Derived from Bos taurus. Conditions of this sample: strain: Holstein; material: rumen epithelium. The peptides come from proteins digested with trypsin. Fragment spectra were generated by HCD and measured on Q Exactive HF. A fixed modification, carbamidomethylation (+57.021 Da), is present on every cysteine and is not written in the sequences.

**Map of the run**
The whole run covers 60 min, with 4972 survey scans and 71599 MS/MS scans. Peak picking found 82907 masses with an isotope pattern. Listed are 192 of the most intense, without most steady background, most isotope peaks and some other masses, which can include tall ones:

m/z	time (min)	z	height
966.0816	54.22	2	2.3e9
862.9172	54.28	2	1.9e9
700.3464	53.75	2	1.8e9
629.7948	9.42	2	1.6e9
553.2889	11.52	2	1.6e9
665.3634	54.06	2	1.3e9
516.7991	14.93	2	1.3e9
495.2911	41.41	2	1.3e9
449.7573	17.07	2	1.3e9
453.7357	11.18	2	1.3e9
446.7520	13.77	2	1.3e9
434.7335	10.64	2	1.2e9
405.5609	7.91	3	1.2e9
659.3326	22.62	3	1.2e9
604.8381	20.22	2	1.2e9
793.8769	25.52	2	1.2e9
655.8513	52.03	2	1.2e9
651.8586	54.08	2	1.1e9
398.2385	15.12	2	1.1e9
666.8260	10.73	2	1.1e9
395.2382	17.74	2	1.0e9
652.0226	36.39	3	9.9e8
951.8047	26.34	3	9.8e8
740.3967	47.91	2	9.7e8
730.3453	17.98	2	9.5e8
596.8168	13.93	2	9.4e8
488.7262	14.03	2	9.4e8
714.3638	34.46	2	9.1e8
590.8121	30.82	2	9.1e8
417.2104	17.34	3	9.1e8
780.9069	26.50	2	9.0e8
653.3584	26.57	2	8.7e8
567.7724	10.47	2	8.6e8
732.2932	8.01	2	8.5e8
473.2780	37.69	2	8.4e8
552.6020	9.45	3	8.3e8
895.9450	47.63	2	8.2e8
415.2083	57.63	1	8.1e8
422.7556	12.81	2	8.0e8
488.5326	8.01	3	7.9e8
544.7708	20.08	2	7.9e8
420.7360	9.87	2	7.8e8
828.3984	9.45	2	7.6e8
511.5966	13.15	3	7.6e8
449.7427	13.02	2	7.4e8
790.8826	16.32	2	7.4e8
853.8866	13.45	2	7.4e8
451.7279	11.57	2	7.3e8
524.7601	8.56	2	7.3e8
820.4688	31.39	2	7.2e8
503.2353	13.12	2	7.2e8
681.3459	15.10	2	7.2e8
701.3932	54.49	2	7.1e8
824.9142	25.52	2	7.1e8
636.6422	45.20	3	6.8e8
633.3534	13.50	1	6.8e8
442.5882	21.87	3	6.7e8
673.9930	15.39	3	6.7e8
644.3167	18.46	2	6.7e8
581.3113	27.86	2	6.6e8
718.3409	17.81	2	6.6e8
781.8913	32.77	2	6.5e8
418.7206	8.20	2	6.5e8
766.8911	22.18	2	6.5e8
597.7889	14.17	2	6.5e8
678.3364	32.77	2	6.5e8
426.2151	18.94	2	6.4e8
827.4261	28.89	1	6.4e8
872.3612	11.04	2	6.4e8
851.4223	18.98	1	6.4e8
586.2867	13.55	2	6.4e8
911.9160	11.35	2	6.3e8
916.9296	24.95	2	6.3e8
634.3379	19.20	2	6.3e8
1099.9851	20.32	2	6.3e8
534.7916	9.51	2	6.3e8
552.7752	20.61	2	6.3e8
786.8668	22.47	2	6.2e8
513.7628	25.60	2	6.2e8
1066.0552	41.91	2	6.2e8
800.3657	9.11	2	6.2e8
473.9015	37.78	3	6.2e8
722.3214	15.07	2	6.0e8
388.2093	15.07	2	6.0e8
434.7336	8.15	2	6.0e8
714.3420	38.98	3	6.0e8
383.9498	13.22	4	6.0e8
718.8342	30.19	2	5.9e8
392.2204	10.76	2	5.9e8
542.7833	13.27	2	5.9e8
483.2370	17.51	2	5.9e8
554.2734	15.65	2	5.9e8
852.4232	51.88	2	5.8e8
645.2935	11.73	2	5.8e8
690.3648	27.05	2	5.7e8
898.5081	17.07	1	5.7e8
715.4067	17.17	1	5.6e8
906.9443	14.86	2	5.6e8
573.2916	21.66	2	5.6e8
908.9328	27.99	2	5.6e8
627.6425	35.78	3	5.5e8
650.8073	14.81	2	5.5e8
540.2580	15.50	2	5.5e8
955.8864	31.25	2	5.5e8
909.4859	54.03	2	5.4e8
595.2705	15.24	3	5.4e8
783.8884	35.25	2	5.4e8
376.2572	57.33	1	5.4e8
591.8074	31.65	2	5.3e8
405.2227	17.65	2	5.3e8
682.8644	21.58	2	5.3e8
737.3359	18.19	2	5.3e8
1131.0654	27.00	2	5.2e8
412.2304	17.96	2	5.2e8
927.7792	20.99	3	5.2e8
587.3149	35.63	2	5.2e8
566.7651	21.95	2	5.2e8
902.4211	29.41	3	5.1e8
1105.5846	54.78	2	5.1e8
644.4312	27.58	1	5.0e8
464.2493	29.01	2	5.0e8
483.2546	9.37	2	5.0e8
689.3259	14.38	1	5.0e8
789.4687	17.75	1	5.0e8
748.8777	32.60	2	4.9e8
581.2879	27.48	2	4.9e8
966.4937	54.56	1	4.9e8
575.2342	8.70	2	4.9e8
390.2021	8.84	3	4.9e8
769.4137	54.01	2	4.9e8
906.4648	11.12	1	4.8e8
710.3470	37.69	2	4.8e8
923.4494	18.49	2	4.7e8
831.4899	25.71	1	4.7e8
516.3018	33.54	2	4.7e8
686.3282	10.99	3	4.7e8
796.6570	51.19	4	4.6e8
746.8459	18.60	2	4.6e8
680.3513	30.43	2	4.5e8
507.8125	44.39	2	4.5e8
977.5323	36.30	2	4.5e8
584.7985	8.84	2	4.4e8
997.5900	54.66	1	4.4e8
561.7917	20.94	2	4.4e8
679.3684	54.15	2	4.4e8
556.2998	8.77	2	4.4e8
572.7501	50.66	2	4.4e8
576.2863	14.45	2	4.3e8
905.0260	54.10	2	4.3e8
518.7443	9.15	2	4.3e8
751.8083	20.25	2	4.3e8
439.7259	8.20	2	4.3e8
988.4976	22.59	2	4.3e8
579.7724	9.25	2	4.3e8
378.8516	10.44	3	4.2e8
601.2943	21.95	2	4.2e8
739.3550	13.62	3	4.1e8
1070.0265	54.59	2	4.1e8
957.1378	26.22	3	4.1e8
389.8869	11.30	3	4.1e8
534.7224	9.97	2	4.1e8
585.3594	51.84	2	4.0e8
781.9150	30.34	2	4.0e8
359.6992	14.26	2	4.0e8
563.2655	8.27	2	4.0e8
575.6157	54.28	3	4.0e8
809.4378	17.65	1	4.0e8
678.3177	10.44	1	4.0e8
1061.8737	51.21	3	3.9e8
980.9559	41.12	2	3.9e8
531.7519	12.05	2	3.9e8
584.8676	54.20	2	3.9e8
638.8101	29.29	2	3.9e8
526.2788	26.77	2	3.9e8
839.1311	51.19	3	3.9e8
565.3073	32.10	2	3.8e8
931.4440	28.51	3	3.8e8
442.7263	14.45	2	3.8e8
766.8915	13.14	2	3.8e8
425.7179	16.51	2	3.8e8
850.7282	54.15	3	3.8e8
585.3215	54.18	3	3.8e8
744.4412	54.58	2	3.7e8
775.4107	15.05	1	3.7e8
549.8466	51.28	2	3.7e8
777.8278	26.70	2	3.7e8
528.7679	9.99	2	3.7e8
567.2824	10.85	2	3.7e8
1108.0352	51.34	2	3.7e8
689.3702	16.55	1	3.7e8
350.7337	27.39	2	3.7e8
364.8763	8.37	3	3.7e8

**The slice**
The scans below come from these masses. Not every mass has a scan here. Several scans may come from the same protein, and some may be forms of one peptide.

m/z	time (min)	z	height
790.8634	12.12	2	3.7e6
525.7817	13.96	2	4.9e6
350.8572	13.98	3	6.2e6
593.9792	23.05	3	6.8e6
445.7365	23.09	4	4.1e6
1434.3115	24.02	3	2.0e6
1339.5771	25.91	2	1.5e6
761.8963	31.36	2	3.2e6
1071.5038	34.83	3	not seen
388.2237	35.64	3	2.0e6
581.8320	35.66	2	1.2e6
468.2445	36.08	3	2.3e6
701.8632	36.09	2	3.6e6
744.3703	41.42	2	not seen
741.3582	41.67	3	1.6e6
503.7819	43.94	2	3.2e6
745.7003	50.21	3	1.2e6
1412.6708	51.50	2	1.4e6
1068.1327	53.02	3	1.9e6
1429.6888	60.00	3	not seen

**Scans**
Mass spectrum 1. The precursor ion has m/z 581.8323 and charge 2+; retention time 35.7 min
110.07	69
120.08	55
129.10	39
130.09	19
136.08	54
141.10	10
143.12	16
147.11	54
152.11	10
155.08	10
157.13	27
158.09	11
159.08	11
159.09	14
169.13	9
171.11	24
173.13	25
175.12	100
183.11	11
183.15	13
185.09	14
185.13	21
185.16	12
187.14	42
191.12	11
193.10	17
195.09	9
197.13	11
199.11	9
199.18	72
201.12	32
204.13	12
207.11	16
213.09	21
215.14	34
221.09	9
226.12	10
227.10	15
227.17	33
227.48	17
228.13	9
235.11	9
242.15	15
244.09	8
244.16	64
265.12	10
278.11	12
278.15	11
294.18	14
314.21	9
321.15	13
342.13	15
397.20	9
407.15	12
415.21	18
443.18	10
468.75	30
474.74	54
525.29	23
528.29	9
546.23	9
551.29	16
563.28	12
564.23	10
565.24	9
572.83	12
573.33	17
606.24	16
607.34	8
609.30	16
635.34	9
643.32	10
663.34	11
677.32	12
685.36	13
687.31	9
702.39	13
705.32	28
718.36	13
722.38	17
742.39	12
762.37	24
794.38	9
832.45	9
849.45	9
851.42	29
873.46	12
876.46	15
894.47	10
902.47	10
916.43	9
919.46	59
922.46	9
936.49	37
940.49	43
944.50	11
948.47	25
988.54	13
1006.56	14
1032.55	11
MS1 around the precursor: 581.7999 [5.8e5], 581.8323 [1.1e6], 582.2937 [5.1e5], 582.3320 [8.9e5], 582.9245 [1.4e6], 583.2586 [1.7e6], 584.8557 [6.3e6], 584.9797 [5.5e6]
Proposed sequence: LLSFEELRR, 0.99
From: Eukaryotic translation initiation factor 4 gamma 1 (EIF4G1, F1MX04)
Peak identities:
mz,ion
120.08,imm F
158.09,y(1)-17
175.12,y(1)
199.18,a(2)
227.17,b(2)
314.21,b(3)
468.75,y(7)^2+
525.29,y(8)^2+
572.83,precursor-18^2+
573.33,precursor-18^2+ isotope
685.36,y(5)-17
702.39,y(5)
832.45,b(7)
849.45,y(6)
919.46,y(7)-17
936.49,y(7)
988.54,b(8)
1032.55,y(8)-17

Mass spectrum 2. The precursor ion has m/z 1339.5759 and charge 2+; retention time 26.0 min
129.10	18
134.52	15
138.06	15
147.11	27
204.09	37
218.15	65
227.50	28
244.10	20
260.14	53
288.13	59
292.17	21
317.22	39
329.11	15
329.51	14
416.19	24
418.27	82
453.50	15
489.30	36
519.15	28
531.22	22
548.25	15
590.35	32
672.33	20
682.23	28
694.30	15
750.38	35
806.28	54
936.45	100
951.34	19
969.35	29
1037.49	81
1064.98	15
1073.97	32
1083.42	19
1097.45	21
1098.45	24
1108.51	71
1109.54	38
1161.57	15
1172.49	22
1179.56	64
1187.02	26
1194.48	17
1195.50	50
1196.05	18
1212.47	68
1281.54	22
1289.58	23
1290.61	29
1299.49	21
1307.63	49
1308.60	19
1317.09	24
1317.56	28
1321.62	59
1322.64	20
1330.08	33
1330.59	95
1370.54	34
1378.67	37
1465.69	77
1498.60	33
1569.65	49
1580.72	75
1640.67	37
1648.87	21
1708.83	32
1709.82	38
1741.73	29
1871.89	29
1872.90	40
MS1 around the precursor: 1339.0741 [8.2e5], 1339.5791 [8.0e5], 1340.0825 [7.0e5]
Proposed sequence: TWQDCDYKDSAQAATGECTATVAK selected as M+1, 0.99
From: Kininogen-1 (KNG1, P01044)
Peak identities:
mz,ion
129.10,y(1)-18
147.11,y(1)
218.15,y(2)
260.14,a(2)
288.13,b(2)
292.17,internal YK
317.22,y(3)
416.19,b(3)
418.27,y(4)
489.30,y(5)
519.15,internal QDCD
531.22,b(4)
590.35,y(6)
750.38,y(7)
806.28,b(6)
936.45,y(9)
951.34,b(7)-18
969.35,b(7)
1037.49,y(10)
1064.98,y(20)-18^2+
1073.97,y(20)^2+
1097.45,b(8)
1098.45,b(8) isotope
1108.51,y(11)
1161.57,y(12)-18
1179.56,y(12)
1187.02,y(22)-17^2+
1195.50,y(22)^2+
1212.47,b(9)
1290.61,y(13)-17
1299.49,b(10)
1307.63,y(13)
1330.08,precursor-18^2+
1330.59,precursor-17^2+
1370.54,b(11)
1378.67,y(14)
1465.69,y(15)
1498.60,b(12)
1569.65,b(13)
1580.72,y(16)
1640.67,b(14)
1708.83,y(17)
1709.82,y(17) isotope
1741.73,b(15)
1871.89,y(18)
1872.90,y(18) isotope

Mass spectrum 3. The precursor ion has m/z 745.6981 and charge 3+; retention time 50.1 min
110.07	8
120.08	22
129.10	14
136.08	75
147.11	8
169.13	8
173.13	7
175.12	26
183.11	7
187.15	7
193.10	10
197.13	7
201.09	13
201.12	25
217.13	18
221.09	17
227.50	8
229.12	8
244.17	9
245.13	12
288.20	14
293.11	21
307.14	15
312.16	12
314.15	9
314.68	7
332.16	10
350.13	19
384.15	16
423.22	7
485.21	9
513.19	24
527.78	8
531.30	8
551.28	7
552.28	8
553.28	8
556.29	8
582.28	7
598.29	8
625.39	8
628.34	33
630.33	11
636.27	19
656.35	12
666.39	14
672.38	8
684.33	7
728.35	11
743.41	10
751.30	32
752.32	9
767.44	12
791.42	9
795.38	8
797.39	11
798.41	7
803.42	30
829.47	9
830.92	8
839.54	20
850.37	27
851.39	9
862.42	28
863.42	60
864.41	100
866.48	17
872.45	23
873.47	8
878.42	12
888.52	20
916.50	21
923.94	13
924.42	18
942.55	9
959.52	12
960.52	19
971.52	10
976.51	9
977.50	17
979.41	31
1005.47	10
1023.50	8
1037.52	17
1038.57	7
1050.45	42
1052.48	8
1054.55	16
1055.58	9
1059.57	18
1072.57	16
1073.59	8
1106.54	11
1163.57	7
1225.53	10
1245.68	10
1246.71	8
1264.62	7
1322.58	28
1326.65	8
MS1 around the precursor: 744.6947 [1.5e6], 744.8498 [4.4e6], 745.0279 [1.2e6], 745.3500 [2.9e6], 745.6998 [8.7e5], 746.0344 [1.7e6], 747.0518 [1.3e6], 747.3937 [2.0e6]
Proposed sequence: KEFPGLAEVTIAEVDCTAER, 0.99
From: Thioredoxin domain-containing protein 5 (TXNDC5, A0A3Q1LUG9)
Peak identities:
mz,ion
120.08,imm F
175.12,y(1)
527.78,b(10)-18^2+
582.28,y(10)^2+
636.27,y(5)
672.38,b(6)
743.41,b(7)
751.30,y(6)
791.42,b(15)-18^2+
850.37,y(7)
872.45,b(8)
971.52,b(9)
979.41,y(8)
1050.45,y(9)
1054.55,b(10)-18
1072.57,b(10)

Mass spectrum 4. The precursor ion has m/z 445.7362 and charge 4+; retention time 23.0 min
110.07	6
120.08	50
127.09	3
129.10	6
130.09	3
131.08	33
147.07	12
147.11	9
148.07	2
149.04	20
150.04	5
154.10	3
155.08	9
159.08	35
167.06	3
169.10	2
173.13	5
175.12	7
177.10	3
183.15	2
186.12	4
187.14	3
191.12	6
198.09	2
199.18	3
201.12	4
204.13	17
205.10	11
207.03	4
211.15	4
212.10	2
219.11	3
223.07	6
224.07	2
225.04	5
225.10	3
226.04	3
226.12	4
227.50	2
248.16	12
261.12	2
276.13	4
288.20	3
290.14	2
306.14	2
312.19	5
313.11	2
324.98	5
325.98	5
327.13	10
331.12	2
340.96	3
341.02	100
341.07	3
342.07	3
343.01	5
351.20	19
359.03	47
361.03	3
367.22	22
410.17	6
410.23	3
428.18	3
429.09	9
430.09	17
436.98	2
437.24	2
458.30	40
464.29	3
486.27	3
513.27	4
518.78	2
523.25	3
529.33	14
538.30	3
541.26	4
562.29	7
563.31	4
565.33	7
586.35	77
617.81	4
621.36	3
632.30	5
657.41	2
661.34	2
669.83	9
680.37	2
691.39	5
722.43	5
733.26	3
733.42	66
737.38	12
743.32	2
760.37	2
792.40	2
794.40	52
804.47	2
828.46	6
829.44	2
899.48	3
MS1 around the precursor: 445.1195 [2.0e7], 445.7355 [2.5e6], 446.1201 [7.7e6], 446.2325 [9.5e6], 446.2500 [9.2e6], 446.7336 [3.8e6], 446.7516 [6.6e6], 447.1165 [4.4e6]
Proposed sequence: QSLLSQSHAHQQFLR, 0.99
From: Spectrin beta chain (SPTBN1, A0A3Q1MXU7)
Peak identities:
mz,ion
110.07,imm H
120.08,imm F
175.12,y(1)
198.09,b(2)-18
288.20,y(2)
518.78,y(8)^2+
562.29,y(9)^2+
617.81,y(10)-17^2+
661.34,y(11)-17^2+
669.83,y(11)^2+
691.39,y(5)
794.40,b(14)-18^2+
828.46,y(6)
899.48,y(7)
Likely co-fragmented peptide: SAFGAPLTK/2 at m/z 446.25, with y(1) 147.11, b(2) 159.08, y(2) 248.16, b(3) 306.14, y(4) 458.30, y(5) 529.33, y(6) 586.35, y(7) 733.42

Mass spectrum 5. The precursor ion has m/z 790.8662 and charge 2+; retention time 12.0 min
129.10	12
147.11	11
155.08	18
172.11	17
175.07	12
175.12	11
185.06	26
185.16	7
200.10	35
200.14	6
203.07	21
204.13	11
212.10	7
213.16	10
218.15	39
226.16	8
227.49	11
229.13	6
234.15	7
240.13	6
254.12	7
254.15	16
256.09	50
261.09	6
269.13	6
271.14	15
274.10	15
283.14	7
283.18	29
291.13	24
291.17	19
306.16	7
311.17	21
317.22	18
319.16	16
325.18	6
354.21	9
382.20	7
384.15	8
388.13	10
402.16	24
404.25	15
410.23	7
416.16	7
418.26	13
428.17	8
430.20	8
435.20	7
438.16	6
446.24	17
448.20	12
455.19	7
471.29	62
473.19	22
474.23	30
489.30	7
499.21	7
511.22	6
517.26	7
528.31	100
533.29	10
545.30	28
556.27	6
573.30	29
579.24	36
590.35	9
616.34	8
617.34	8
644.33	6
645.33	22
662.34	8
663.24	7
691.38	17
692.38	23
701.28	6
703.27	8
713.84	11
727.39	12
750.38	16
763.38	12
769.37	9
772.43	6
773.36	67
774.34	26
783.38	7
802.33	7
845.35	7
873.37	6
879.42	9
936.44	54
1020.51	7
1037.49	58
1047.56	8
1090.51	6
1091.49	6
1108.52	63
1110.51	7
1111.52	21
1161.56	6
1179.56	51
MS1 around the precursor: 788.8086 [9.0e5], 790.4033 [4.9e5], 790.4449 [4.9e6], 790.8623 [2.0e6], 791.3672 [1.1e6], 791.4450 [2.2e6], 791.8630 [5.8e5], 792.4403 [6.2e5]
Proposed sequence: DSAQAATGECTATVAK, 0.99
From: Kininogen-1 (KNG1, P01044)
Peak identities:
mz,ion
129.10,y(1)-18
147.11,y(1)
175.07,a(2)
185.06,b(2)-18
200.14,y(2)-18
203.07,b(2)
218.15,y(2)
256.09,b(3)-18
271.14,internal AQA
274.10,b(3)
317.22,y(3)
384.15,b(4)-18
402.16,b(4)
418.26,y(4)
455.19,b(5)-18
471.29,y(5)-18
473.19,b(5)
489.30,y(5)
590.35,y(6)
750.38,y(7)
879.42,y(8)
936.44,y(9)
1037.49,y(10)
1090.51,y(11)-18
1091.49,y(11)-17
1108.52,y(11)
1161.56,y(12)-18
1179.56,y(12)

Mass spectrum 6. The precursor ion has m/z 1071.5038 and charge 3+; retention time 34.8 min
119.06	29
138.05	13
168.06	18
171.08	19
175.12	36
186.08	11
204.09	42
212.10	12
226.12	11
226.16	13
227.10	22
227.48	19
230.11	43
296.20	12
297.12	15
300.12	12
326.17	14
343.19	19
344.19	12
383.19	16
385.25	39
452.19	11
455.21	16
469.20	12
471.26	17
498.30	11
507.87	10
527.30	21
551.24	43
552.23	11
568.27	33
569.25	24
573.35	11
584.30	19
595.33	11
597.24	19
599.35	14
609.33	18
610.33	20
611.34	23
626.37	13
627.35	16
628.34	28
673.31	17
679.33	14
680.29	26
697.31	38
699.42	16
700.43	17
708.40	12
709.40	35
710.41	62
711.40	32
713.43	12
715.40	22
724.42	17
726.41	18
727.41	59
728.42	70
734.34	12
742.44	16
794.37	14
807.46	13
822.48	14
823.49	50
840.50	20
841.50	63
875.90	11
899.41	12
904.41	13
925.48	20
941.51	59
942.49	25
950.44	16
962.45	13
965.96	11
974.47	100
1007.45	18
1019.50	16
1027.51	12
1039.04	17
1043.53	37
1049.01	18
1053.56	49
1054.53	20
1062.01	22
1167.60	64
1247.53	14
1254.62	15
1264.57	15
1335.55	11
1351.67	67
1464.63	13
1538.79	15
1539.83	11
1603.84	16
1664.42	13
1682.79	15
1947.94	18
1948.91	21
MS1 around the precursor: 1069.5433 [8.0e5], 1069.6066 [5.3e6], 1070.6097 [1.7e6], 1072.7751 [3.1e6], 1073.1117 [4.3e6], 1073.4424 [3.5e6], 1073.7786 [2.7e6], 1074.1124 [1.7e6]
Proposed sequence: EANPGVPEVENQPPAGCNPSPEPEGSSVPLR selected as M+1, 0.85
From: Eukaryotic translation initiation factor 4 gamma 1 (EIF4G1, F1MX04)
Peak identities:
mz,ion
175.12,y(1)
226.12,internal PAG
297.12,b(3)-18
326.17,internal VPE
385.25,y(3)
455.21,internal PEVE
469.20,b(5)
471.26,y(9)^2+
551.24,b(6)-17
568.27,b(6)
569.25,internal PEVEN
584.30,y(11)^2+
597.24,internal PPAGCN
697.31,internal PEVENQ
715.40,y(7)
794.37,b(8)
941.51,y(9)
965.96,y(19)-17^2+
974.47,y(19)^2+
1167.60,y(11)
1247.53,b(12)-17
1254.62,y(12)
1264.57,b(12)
1351.67,y(13)
1682.79,y(16)
1947.94,y(19)

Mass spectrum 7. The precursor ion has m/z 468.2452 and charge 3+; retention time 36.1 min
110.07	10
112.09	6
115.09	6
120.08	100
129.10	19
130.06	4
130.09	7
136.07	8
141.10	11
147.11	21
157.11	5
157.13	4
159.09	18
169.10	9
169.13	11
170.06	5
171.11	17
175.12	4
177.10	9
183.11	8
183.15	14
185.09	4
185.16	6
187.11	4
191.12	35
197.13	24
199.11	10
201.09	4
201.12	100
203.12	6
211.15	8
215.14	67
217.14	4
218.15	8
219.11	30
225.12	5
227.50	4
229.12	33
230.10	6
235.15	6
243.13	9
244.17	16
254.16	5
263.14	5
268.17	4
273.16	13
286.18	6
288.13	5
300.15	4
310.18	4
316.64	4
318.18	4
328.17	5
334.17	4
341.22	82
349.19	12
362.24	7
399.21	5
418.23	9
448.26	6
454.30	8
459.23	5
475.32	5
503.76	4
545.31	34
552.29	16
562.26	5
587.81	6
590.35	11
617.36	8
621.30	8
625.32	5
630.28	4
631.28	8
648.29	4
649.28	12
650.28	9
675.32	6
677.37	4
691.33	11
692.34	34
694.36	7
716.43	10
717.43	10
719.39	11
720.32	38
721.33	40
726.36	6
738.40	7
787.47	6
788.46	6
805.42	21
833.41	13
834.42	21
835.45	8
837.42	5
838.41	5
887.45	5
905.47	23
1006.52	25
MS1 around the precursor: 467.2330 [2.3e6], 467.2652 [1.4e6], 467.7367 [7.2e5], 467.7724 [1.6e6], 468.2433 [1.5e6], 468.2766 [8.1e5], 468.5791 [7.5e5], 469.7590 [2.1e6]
Proposed sequence: DLAPTWEDLSKK, 0.99
From: Thioredoxin domain-containing protein 5 (TXNDC5, A0A3Q1LUG9)
Peak identities:
mz,ion
129.10,y(1)-18
130.09,y(1)-17
147.11,y(1)
159.09,imm W
201.12,a(2)
229.12,b(2)
300.15,b(3)
362.24,y(3)
475.32,y(4)
503.76,y(8)^2+
552.29,y(9)^2+
587.81,y(10)^2+
590.35,y(5)
719.39,y(6)
905.47,y(7)
1006.52,y(8)

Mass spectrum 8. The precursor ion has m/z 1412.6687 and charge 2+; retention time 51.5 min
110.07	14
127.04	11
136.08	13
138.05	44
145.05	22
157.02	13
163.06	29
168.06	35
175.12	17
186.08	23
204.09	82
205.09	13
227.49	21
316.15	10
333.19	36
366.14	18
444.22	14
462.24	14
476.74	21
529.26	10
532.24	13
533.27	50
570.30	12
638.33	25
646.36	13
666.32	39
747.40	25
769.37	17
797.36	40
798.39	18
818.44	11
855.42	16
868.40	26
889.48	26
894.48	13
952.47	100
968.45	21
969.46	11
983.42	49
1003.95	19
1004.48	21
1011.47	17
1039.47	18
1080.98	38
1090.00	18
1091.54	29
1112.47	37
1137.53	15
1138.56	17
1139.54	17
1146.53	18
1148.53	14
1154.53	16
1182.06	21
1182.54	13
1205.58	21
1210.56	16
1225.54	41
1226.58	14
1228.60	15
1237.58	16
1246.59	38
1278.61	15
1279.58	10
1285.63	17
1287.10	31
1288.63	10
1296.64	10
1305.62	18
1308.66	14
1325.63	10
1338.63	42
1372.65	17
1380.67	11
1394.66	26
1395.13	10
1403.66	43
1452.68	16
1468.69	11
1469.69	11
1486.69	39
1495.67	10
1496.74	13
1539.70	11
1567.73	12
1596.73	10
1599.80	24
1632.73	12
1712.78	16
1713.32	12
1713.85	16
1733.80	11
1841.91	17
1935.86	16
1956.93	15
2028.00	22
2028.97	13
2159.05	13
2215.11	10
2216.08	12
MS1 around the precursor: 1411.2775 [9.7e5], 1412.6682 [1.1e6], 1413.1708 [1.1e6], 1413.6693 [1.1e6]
Proposed sequence: VDTVNHMADELINSGHSDAATIAEWK, 0.99
From: Spectrin beta chain (SPTBN1, A0A3Q1MXU7)
Peak identities:
mz,ion
110.07,imm H
316.15,b(3)
333.19,y(2)
444.22,y(3)-18
462.24,y(3)
529.26,b(5)
533.27,y(4)
638.33,a(6)
646.36,y(5)
666.32,b(6)
747.40,y(6)
769.37,a(7)
797.36,b(7)
818.44,y(7)
868.40,b(8)
889.48,y(8)
968.45,b(18)^2+
983.42,b(9)
1003.95,b(19)^2+
1039.47,b(20)^2+
1080.98,b(21)-18^2+
1090.00,b(21)^2+
1091.54,y(10)
1112.47,b(10)
1137.53,b(22)-18^2+
1139.54,y(21)-18^2+
1146.53,b(22)^2+
1148.53,y(21)^2+
1182.06,b(23)^2+
1205.58,y(22)^2+
1225.54,b(11)
1228.60,y(11)
1237.58,b(24)-18^2+
1246.59,b(24)^2+
1285.63,y(12)
1305.62,y(24)^2+
1338.63,b(12)
1372.65,y(13)
1403.66,precursor-18^2+
1452.68,b(13)
1468.69,y(14)-18
1469.69,y(14)-17
1486.69,y(14)
1539.70,b(14)
1596.73,b(15)
1599.80,y(15)
1733.80,b(16)
1841.91,y(17)
1935.86,b(18)
1956.93,y(18)
2028.00,y(19)
2159.05,y(20)

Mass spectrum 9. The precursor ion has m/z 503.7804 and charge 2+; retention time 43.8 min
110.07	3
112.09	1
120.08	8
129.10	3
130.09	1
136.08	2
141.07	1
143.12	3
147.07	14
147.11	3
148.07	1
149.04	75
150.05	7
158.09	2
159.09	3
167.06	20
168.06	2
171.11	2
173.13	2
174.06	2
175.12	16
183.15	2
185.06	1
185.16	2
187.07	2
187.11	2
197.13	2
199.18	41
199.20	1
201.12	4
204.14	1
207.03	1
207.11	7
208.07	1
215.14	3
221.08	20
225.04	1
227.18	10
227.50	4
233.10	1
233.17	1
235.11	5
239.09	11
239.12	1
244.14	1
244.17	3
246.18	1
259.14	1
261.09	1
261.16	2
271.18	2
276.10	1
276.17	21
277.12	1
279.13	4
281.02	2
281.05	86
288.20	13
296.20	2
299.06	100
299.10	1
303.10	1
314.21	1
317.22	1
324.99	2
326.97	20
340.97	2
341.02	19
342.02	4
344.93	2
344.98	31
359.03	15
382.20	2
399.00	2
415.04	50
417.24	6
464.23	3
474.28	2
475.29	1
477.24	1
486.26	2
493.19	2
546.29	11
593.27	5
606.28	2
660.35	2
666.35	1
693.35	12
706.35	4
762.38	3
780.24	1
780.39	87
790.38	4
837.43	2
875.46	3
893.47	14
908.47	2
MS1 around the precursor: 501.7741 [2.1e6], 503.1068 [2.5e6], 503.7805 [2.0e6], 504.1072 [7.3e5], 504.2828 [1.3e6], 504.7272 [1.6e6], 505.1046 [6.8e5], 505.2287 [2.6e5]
Compared with scan 1, this peptide measures about 156.10 Da lighter. Recurring here: scan 1's b(2), b(3) and y(1). Moved by the same mass: that scan's y(5) to 546.29 (y(4) here), y(6) to 693.35 (y(5) here), y(7) to 780.39 (y(6) here).
Proposed sequence: LLSFEELR, 0.99
From: Eukaryotic translation initiation factor 4 gamma 1 (EIF4G1, F1MX04)
Peak identities:
mz,ion
112.09,imm R-17
120.08,imm F
158.09,y(1)-17
175.12,y(1)
199.18,a(2)
227.18,b(2)
271.18,y(2)-17
288.20,y(2)
296.20,b(3)-18
314.21,b(3)
417.24,y(3)
477.24,internal LSFE
493.19,internal SFEE
546.29,y(4)
693.35,y(5)
762.38,y(6)-18
780.39,y(6)
875.46,y(7)-18
893.47,y(7)

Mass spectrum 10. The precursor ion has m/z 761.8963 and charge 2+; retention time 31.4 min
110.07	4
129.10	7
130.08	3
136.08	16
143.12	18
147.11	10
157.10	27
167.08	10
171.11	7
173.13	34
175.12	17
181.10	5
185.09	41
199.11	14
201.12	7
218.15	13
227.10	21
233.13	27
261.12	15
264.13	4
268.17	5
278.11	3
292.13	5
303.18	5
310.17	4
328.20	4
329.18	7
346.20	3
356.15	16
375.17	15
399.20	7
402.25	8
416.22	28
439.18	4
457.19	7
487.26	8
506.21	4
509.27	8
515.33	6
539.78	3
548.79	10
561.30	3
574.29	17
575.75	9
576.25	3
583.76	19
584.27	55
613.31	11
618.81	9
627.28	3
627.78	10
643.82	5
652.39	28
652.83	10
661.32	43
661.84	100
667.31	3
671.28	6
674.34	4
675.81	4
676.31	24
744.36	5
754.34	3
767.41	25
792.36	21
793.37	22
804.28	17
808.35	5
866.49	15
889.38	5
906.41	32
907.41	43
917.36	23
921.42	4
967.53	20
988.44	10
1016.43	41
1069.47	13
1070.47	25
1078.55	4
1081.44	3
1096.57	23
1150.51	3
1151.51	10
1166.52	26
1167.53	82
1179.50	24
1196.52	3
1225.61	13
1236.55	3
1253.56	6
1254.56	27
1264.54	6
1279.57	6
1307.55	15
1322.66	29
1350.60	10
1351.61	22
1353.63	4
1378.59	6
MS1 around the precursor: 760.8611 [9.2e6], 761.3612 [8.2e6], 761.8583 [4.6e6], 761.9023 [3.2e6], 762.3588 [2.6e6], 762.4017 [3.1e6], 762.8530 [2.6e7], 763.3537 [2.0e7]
Proposed sequence: SLPEETVDHIVQR, 0.99
From: Sulfotransferase 1A1 (SULT1A1, P50227)
Peak identities:
mz,ion
110.07,imm H
173.13,a(2)
175.12,y(1)
201.12,b(2)
303.18,y(2)
356.15,internal PEE
402.25,y(3)
457.19,internal PEET
515.33,y(4)
539.78,y(9)-18^2+
548.79,y(9)^2+
613.31,y(10)^2+
652.39,y(5)
652.83,y(11)-18^2+
661.84,y(11)^2+
767.41,y(6)
866.49,y(7)
967.53,y(8)
1096.57,y(9)
1225.61,y(10)
1322.66,y(11)
Likely co-fragmented peptide: GLPSPYNMSSAPGSR/2 at m/z 760.86, with b(2) 171.11, b(3) 268.17, y(4) 416.22, y(5) 487.26, y(6) 574.29, y(7) 661.32, y(8) 792.36, y(9) 906.41, y(10) 1069.47, y(11) 1166.52, y(12) 1253.56, y(13) 1350.60

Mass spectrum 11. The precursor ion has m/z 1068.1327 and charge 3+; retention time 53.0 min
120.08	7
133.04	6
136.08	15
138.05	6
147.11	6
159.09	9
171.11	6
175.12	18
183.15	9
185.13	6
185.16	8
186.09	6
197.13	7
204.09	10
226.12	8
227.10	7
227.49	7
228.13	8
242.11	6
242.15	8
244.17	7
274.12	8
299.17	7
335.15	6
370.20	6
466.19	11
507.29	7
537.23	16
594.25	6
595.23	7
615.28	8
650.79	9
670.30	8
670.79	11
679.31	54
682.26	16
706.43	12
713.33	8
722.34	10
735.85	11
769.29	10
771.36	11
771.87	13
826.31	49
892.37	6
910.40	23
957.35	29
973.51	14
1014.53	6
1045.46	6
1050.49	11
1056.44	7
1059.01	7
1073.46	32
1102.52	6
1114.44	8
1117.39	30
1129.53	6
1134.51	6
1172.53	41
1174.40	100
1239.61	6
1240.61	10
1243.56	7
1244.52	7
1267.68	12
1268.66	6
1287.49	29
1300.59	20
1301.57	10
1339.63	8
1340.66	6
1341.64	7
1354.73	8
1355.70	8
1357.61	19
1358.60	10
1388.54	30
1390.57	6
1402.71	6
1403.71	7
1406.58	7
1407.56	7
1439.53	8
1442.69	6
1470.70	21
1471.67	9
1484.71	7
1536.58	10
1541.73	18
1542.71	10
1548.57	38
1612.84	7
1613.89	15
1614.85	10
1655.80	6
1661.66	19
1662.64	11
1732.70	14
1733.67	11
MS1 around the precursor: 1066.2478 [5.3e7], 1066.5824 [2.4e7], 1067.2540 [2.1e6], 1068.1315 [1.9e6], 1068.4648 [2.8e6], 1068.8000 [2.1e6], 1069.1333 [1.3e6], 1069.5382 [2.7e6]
Proposed sequence: NDLNHSTQYVQGLALCTLGCMGSSEMCR, 0.99
From: AP-1 complex subunit gamma (AP1G1, A0AAA9TSD9)
Peak identities:
mz,ion
133.04,imm C(cam)
136.08,imm Y
171.11,internal GL
175.12,y(1)
185.13,internal LA
186.09,internal QG
228.13,internal LN
242.15,internal GLA
274.12,internal LC
299.17,internal QGL
335.15,y(2)
370.20,internal QGLA
466.19,y(3)
537.23,b(9)^2+
594.25,b(5)
595.23,y(4)
650.79,b(11)^2+
670.30,b(12)-18^2+
670.79,b(12)-17^2+
679.31,b(12)^2+
682.26,y(5)
735.85,b(13)^2+
769.29,y(6)
771.36,b(14)^2+
826.31,y(7)
892.37,b(8)-18
910.40,b(8)
957.35,y(8)
1045.46,a(9)
1056.44,b(9)-17
1073.46,b(9)
1117.39,y(9)
1172.53,b(10)
1174.40,y(10)
1287.49,y(11)
1300.59,b(11)
1357.61,b(12)
1388.54,y(12)
1442.69,a(13)
1470.70,b(13)
1541.73,b(14)
1548.57,y(13)
1661.66,y(14)
1732.70,y(15)

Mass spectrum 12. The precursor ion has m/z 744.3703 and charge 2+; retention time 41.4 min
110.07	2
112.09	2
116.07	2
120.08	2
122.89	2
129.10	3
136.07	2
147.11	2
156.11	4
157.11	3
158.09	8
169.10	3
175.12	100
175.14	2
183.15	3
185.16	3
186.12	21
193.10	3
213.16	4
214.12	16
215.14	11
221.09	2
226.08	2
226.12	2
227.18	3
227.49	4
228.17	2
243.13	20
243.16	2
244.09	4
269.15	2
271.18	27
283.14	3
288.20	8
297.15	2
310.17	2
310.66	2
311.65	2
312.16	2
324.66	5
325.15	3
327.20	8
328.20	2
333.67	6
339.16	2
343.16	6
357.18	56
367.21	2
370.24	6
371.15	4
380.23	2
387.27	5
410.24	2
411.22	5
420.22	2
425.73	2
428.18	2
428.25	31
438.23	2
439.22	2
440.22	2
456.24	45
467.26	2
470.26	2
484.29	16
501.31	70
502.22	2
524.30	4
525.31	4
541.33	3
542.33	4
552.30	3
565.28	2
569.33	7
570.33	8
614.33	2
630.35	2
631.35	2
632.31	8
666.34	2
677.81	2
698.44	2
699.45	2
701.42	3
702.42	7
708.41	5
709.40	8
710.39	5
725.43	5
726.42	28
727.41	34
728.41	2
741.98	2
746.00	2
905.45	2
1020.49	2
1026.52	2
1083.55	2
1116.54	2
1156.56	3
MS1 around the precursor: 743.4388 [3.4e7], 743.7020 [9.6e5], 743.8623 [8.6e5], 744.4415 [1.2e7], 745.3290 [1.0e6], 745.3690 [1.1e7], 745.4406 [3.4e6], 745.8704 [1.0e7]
Proposed sequence: none found

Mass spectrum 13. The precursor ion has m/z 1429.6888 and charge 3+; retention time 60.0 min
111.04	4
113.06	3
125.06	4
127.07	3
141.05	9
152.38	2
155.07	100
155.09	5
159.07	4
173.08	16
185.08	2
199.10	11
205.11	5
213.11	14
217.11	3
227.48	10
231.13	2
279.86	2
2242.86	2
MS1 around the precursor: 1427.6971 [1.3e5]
Proposed sequence: no reliable match

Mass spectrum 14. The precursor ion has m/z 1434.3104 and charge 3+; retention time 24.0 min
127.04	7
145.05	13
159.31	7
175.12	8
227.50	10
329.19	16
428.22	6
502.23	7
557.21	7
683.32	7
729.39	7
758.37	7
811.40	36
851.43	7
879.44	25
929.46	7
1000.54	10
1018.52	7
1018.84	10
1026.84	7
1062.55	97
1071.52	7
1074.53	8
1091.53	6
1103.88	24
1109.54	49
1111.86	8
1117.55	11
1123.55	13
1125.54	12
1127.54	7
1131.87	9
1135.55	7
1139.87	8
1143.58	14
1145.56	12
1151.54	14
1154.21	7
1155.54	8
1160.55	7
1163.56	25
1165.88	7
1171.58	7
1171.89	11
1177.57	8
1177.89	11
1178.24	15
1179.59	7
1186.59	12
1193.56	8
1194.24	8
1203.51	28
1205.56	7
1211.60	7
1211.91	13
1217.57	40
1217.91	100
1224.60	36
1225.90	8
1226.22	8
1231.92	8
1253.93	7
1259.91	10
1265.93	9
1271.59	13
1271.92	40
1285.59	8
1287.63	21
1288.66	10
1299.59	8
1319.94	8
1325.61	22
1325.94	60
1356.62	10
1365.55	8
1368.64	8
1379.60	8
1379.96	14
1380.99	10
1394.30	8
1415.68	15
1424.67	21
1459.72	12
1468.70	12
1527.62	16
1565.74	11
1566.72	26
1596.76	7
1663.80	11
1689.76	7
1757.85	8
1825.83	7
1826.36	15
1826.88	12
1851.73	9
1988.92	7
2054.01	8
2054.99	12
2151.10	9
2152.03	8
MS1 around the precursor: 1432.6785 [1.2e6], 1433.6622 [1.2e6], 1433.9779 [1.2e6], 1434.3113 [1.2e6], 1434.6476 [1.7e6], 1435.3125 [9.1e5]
Proposed sequence: no reliable match

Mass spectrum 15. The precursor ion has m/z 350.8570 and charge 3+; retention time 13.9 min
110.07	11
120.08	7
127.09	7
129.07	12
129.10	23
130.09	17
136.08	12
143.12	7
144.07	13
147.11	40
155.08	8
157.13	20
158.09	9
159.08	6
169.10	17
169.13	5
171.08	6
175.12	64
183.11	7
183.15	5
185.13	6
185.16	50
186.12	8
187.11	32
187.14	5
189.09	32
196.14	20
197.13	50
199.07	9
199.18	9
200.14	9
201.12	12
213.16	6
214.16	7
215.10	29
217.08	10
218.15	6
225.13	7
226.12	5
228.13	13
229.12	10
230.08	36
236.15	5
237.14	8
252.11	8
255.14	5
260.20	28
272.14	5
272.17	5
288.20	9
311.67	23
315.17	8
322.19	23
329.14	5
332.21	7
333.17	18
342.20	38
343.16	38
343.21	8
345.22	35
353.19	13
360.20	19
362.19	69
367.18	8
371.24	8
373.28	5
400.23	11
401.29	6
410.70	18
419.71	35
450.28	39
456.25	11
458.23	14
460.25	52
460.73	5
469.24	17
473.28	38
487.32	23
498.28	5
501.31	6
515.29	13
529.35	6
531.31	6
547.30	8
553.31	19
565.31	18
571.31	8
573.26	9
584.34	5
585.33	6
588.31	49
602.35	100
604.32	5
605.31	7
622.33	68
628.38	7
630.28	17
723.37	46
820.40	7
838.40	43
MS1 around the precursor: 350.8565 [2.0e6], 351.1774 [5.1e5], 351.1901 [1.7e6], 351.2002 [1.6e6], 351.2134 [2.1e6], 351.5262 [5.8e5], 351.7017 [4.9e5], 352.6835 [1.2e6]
Proposed sequence: LVDTGDKFR, 0.99
From: Spectrin beta chain (SPTBN1, A0A3Q1MXU7)
Peak identities:
mz,ion
120.08,imm F
158.09,y(1)-17
175.12,y(1)
185.16,a(2)
213.16,b(2)
311.67,y(5)^2+
322.19,y(2)
353.19,y(6)-18^2+
362.19,y(6)^2+
410.70,y(7)-18^2+
419.71,y(7)^2+
450.28,y(3)
469.24,y(8)^2+
547.30,y(4)-18
565.31,y(4)
604.32,y(5)-18
605.31,y(5)-17
622.33,y(5)
723.37,y(6)
820.40,y(7)-18
838.40,y(7)

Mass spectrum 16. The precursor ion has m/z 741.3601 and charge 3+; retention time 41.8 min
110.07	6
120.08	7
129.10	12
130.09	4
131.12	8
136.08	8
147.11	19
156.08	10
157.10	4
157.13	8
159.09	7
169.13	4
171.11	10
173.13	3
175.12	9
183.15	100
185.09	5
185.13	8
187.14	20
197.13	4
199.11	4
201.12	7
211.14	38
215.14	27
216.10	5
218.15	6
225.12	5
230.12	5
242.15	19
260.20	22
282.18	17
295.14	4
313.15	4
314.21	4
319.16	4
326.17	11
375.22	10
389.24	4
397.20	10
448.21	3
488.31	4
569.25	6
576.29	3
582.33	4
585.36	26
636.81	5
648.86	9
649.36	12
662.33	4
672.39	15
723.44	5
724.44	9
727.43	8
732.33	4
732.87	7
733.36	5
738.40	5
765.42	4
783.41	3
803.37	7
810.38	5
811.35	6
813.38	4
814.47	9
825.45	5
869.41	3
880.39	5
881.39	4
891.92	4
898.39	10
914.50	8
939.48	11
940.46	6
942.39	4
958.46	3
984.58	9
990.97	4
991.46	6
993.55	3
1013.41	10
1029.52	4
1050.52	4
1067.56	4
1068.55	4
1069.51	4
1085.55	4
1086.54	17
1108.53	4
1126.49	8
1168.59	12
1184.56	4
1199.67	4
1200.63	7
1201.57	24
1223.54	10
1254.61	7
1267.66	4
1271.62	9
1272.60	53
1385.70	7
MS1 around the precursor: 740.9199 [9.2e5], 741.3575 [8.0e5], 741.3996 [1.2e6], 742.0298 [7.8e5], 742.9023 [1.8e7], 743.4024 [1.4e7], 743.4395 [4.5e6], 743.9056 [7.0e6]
Proposed sequence: LQPTWN(deam)DLADKYNSLEDAK, 0.25 / LQPTWNDLADKYN(deam)SLEDAK, 0.25
From: Thioredoxin domain-containing protein 5 (TXNDC5, A0A3Q1LUG9), if the peptide is right
Peak identities for the leading candidate:
mz,ion
129.10,y(1)-18
130.09,y(1)-17
136.08,imm Y
147.11,y(1)
159.09,imm W
201.12,y(2)-17
218.15,y(2)
225.12,b(2)-17
242.15,b(2)
662.33,y(6)
891.92,y(15)^2+
990.97,y(17)^2+
1050.52,y(9)-17

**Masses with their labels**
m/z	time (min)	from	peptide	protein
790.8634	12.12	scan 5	DSAQAATGECTATVAK	KNG1
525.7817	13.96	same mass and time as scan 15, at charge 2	LVDTGDKFR	SPTBN1
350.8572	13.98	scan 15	LVDTGDKFR	SPTBN1
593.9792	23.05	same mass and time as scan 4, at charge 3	QSLLSQSHAHQQFLR	SPTBN1
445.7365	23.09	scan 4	QSLLSQSHAHQQFLR	SPTBN1
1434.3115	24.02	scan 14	not assigned	-
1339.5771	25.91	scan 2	TWQDCDYKDSAQAATGECTATVAK selected as M+1	KNG1
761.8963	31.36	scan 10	SLPEETVDHIVQR	SULT1A1
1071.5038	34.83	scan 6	EANPGVPEVENQPPAGCNPSPEPEGSSVPLR selected as M+1	EIF4G1
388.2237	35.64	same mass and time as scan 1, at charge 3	LLSFEELRR	EIF4G1
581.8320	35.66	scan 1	LLSFEELRR	EIF4G1
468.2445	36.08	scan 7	DLAPTWEDLSKK	TXNDC5
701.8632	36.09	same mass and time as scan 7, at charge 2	DLAPTWEDLSKK	TXNDC5
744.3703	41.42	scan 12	not assigned	-
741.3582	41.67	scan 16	LQPTWN(deam)DLADKYNSLEDAK (only a guess)	TXNDC5, if the peptide is right
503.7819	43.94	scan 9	LLSFEELR	EIF4G1
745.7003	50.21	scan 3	KEFPGLAEVTIAEVDCTAER	TXNDC5
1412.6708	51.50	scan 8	VDTVNHMADELINSGHSDAATIAEWK	SPTBN1
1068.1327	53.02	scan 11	NDLNHSTQYVQGLALCTLGCMGSSEMCR	AP1G1
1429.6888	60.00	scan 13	not assigned	-

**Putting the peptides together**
- Scans 1, 6 and 9: 3 peptides of Eukaryotic translation initiation factor 4 gamma 1 (EIF4G1, F1MX04). These scans cover residues 543-573 and 1444-1452 of its 1607 residues.
- Scans 2 and 5: 2 peptides of Kininogen-1 (KNG1, P01044). These scans cover residues 89-112 of its 621 residues.
- Scans 3 and 7: 2 peptides of Thioredoxin domain-containing protein 5 (TXNDC5, A0A3Q1LUG9). These scans cover residues 360-390 of its 437 residues. Scan 16 may belong here too.
- Scans 4, 8 and 15: 3 peptides of Spectrin beta chain (SPTBN1, A0A3Q1MXU7). These scans cover residues 1162-1176, 1754-1779 and 1906-1914 of its 2363 residues.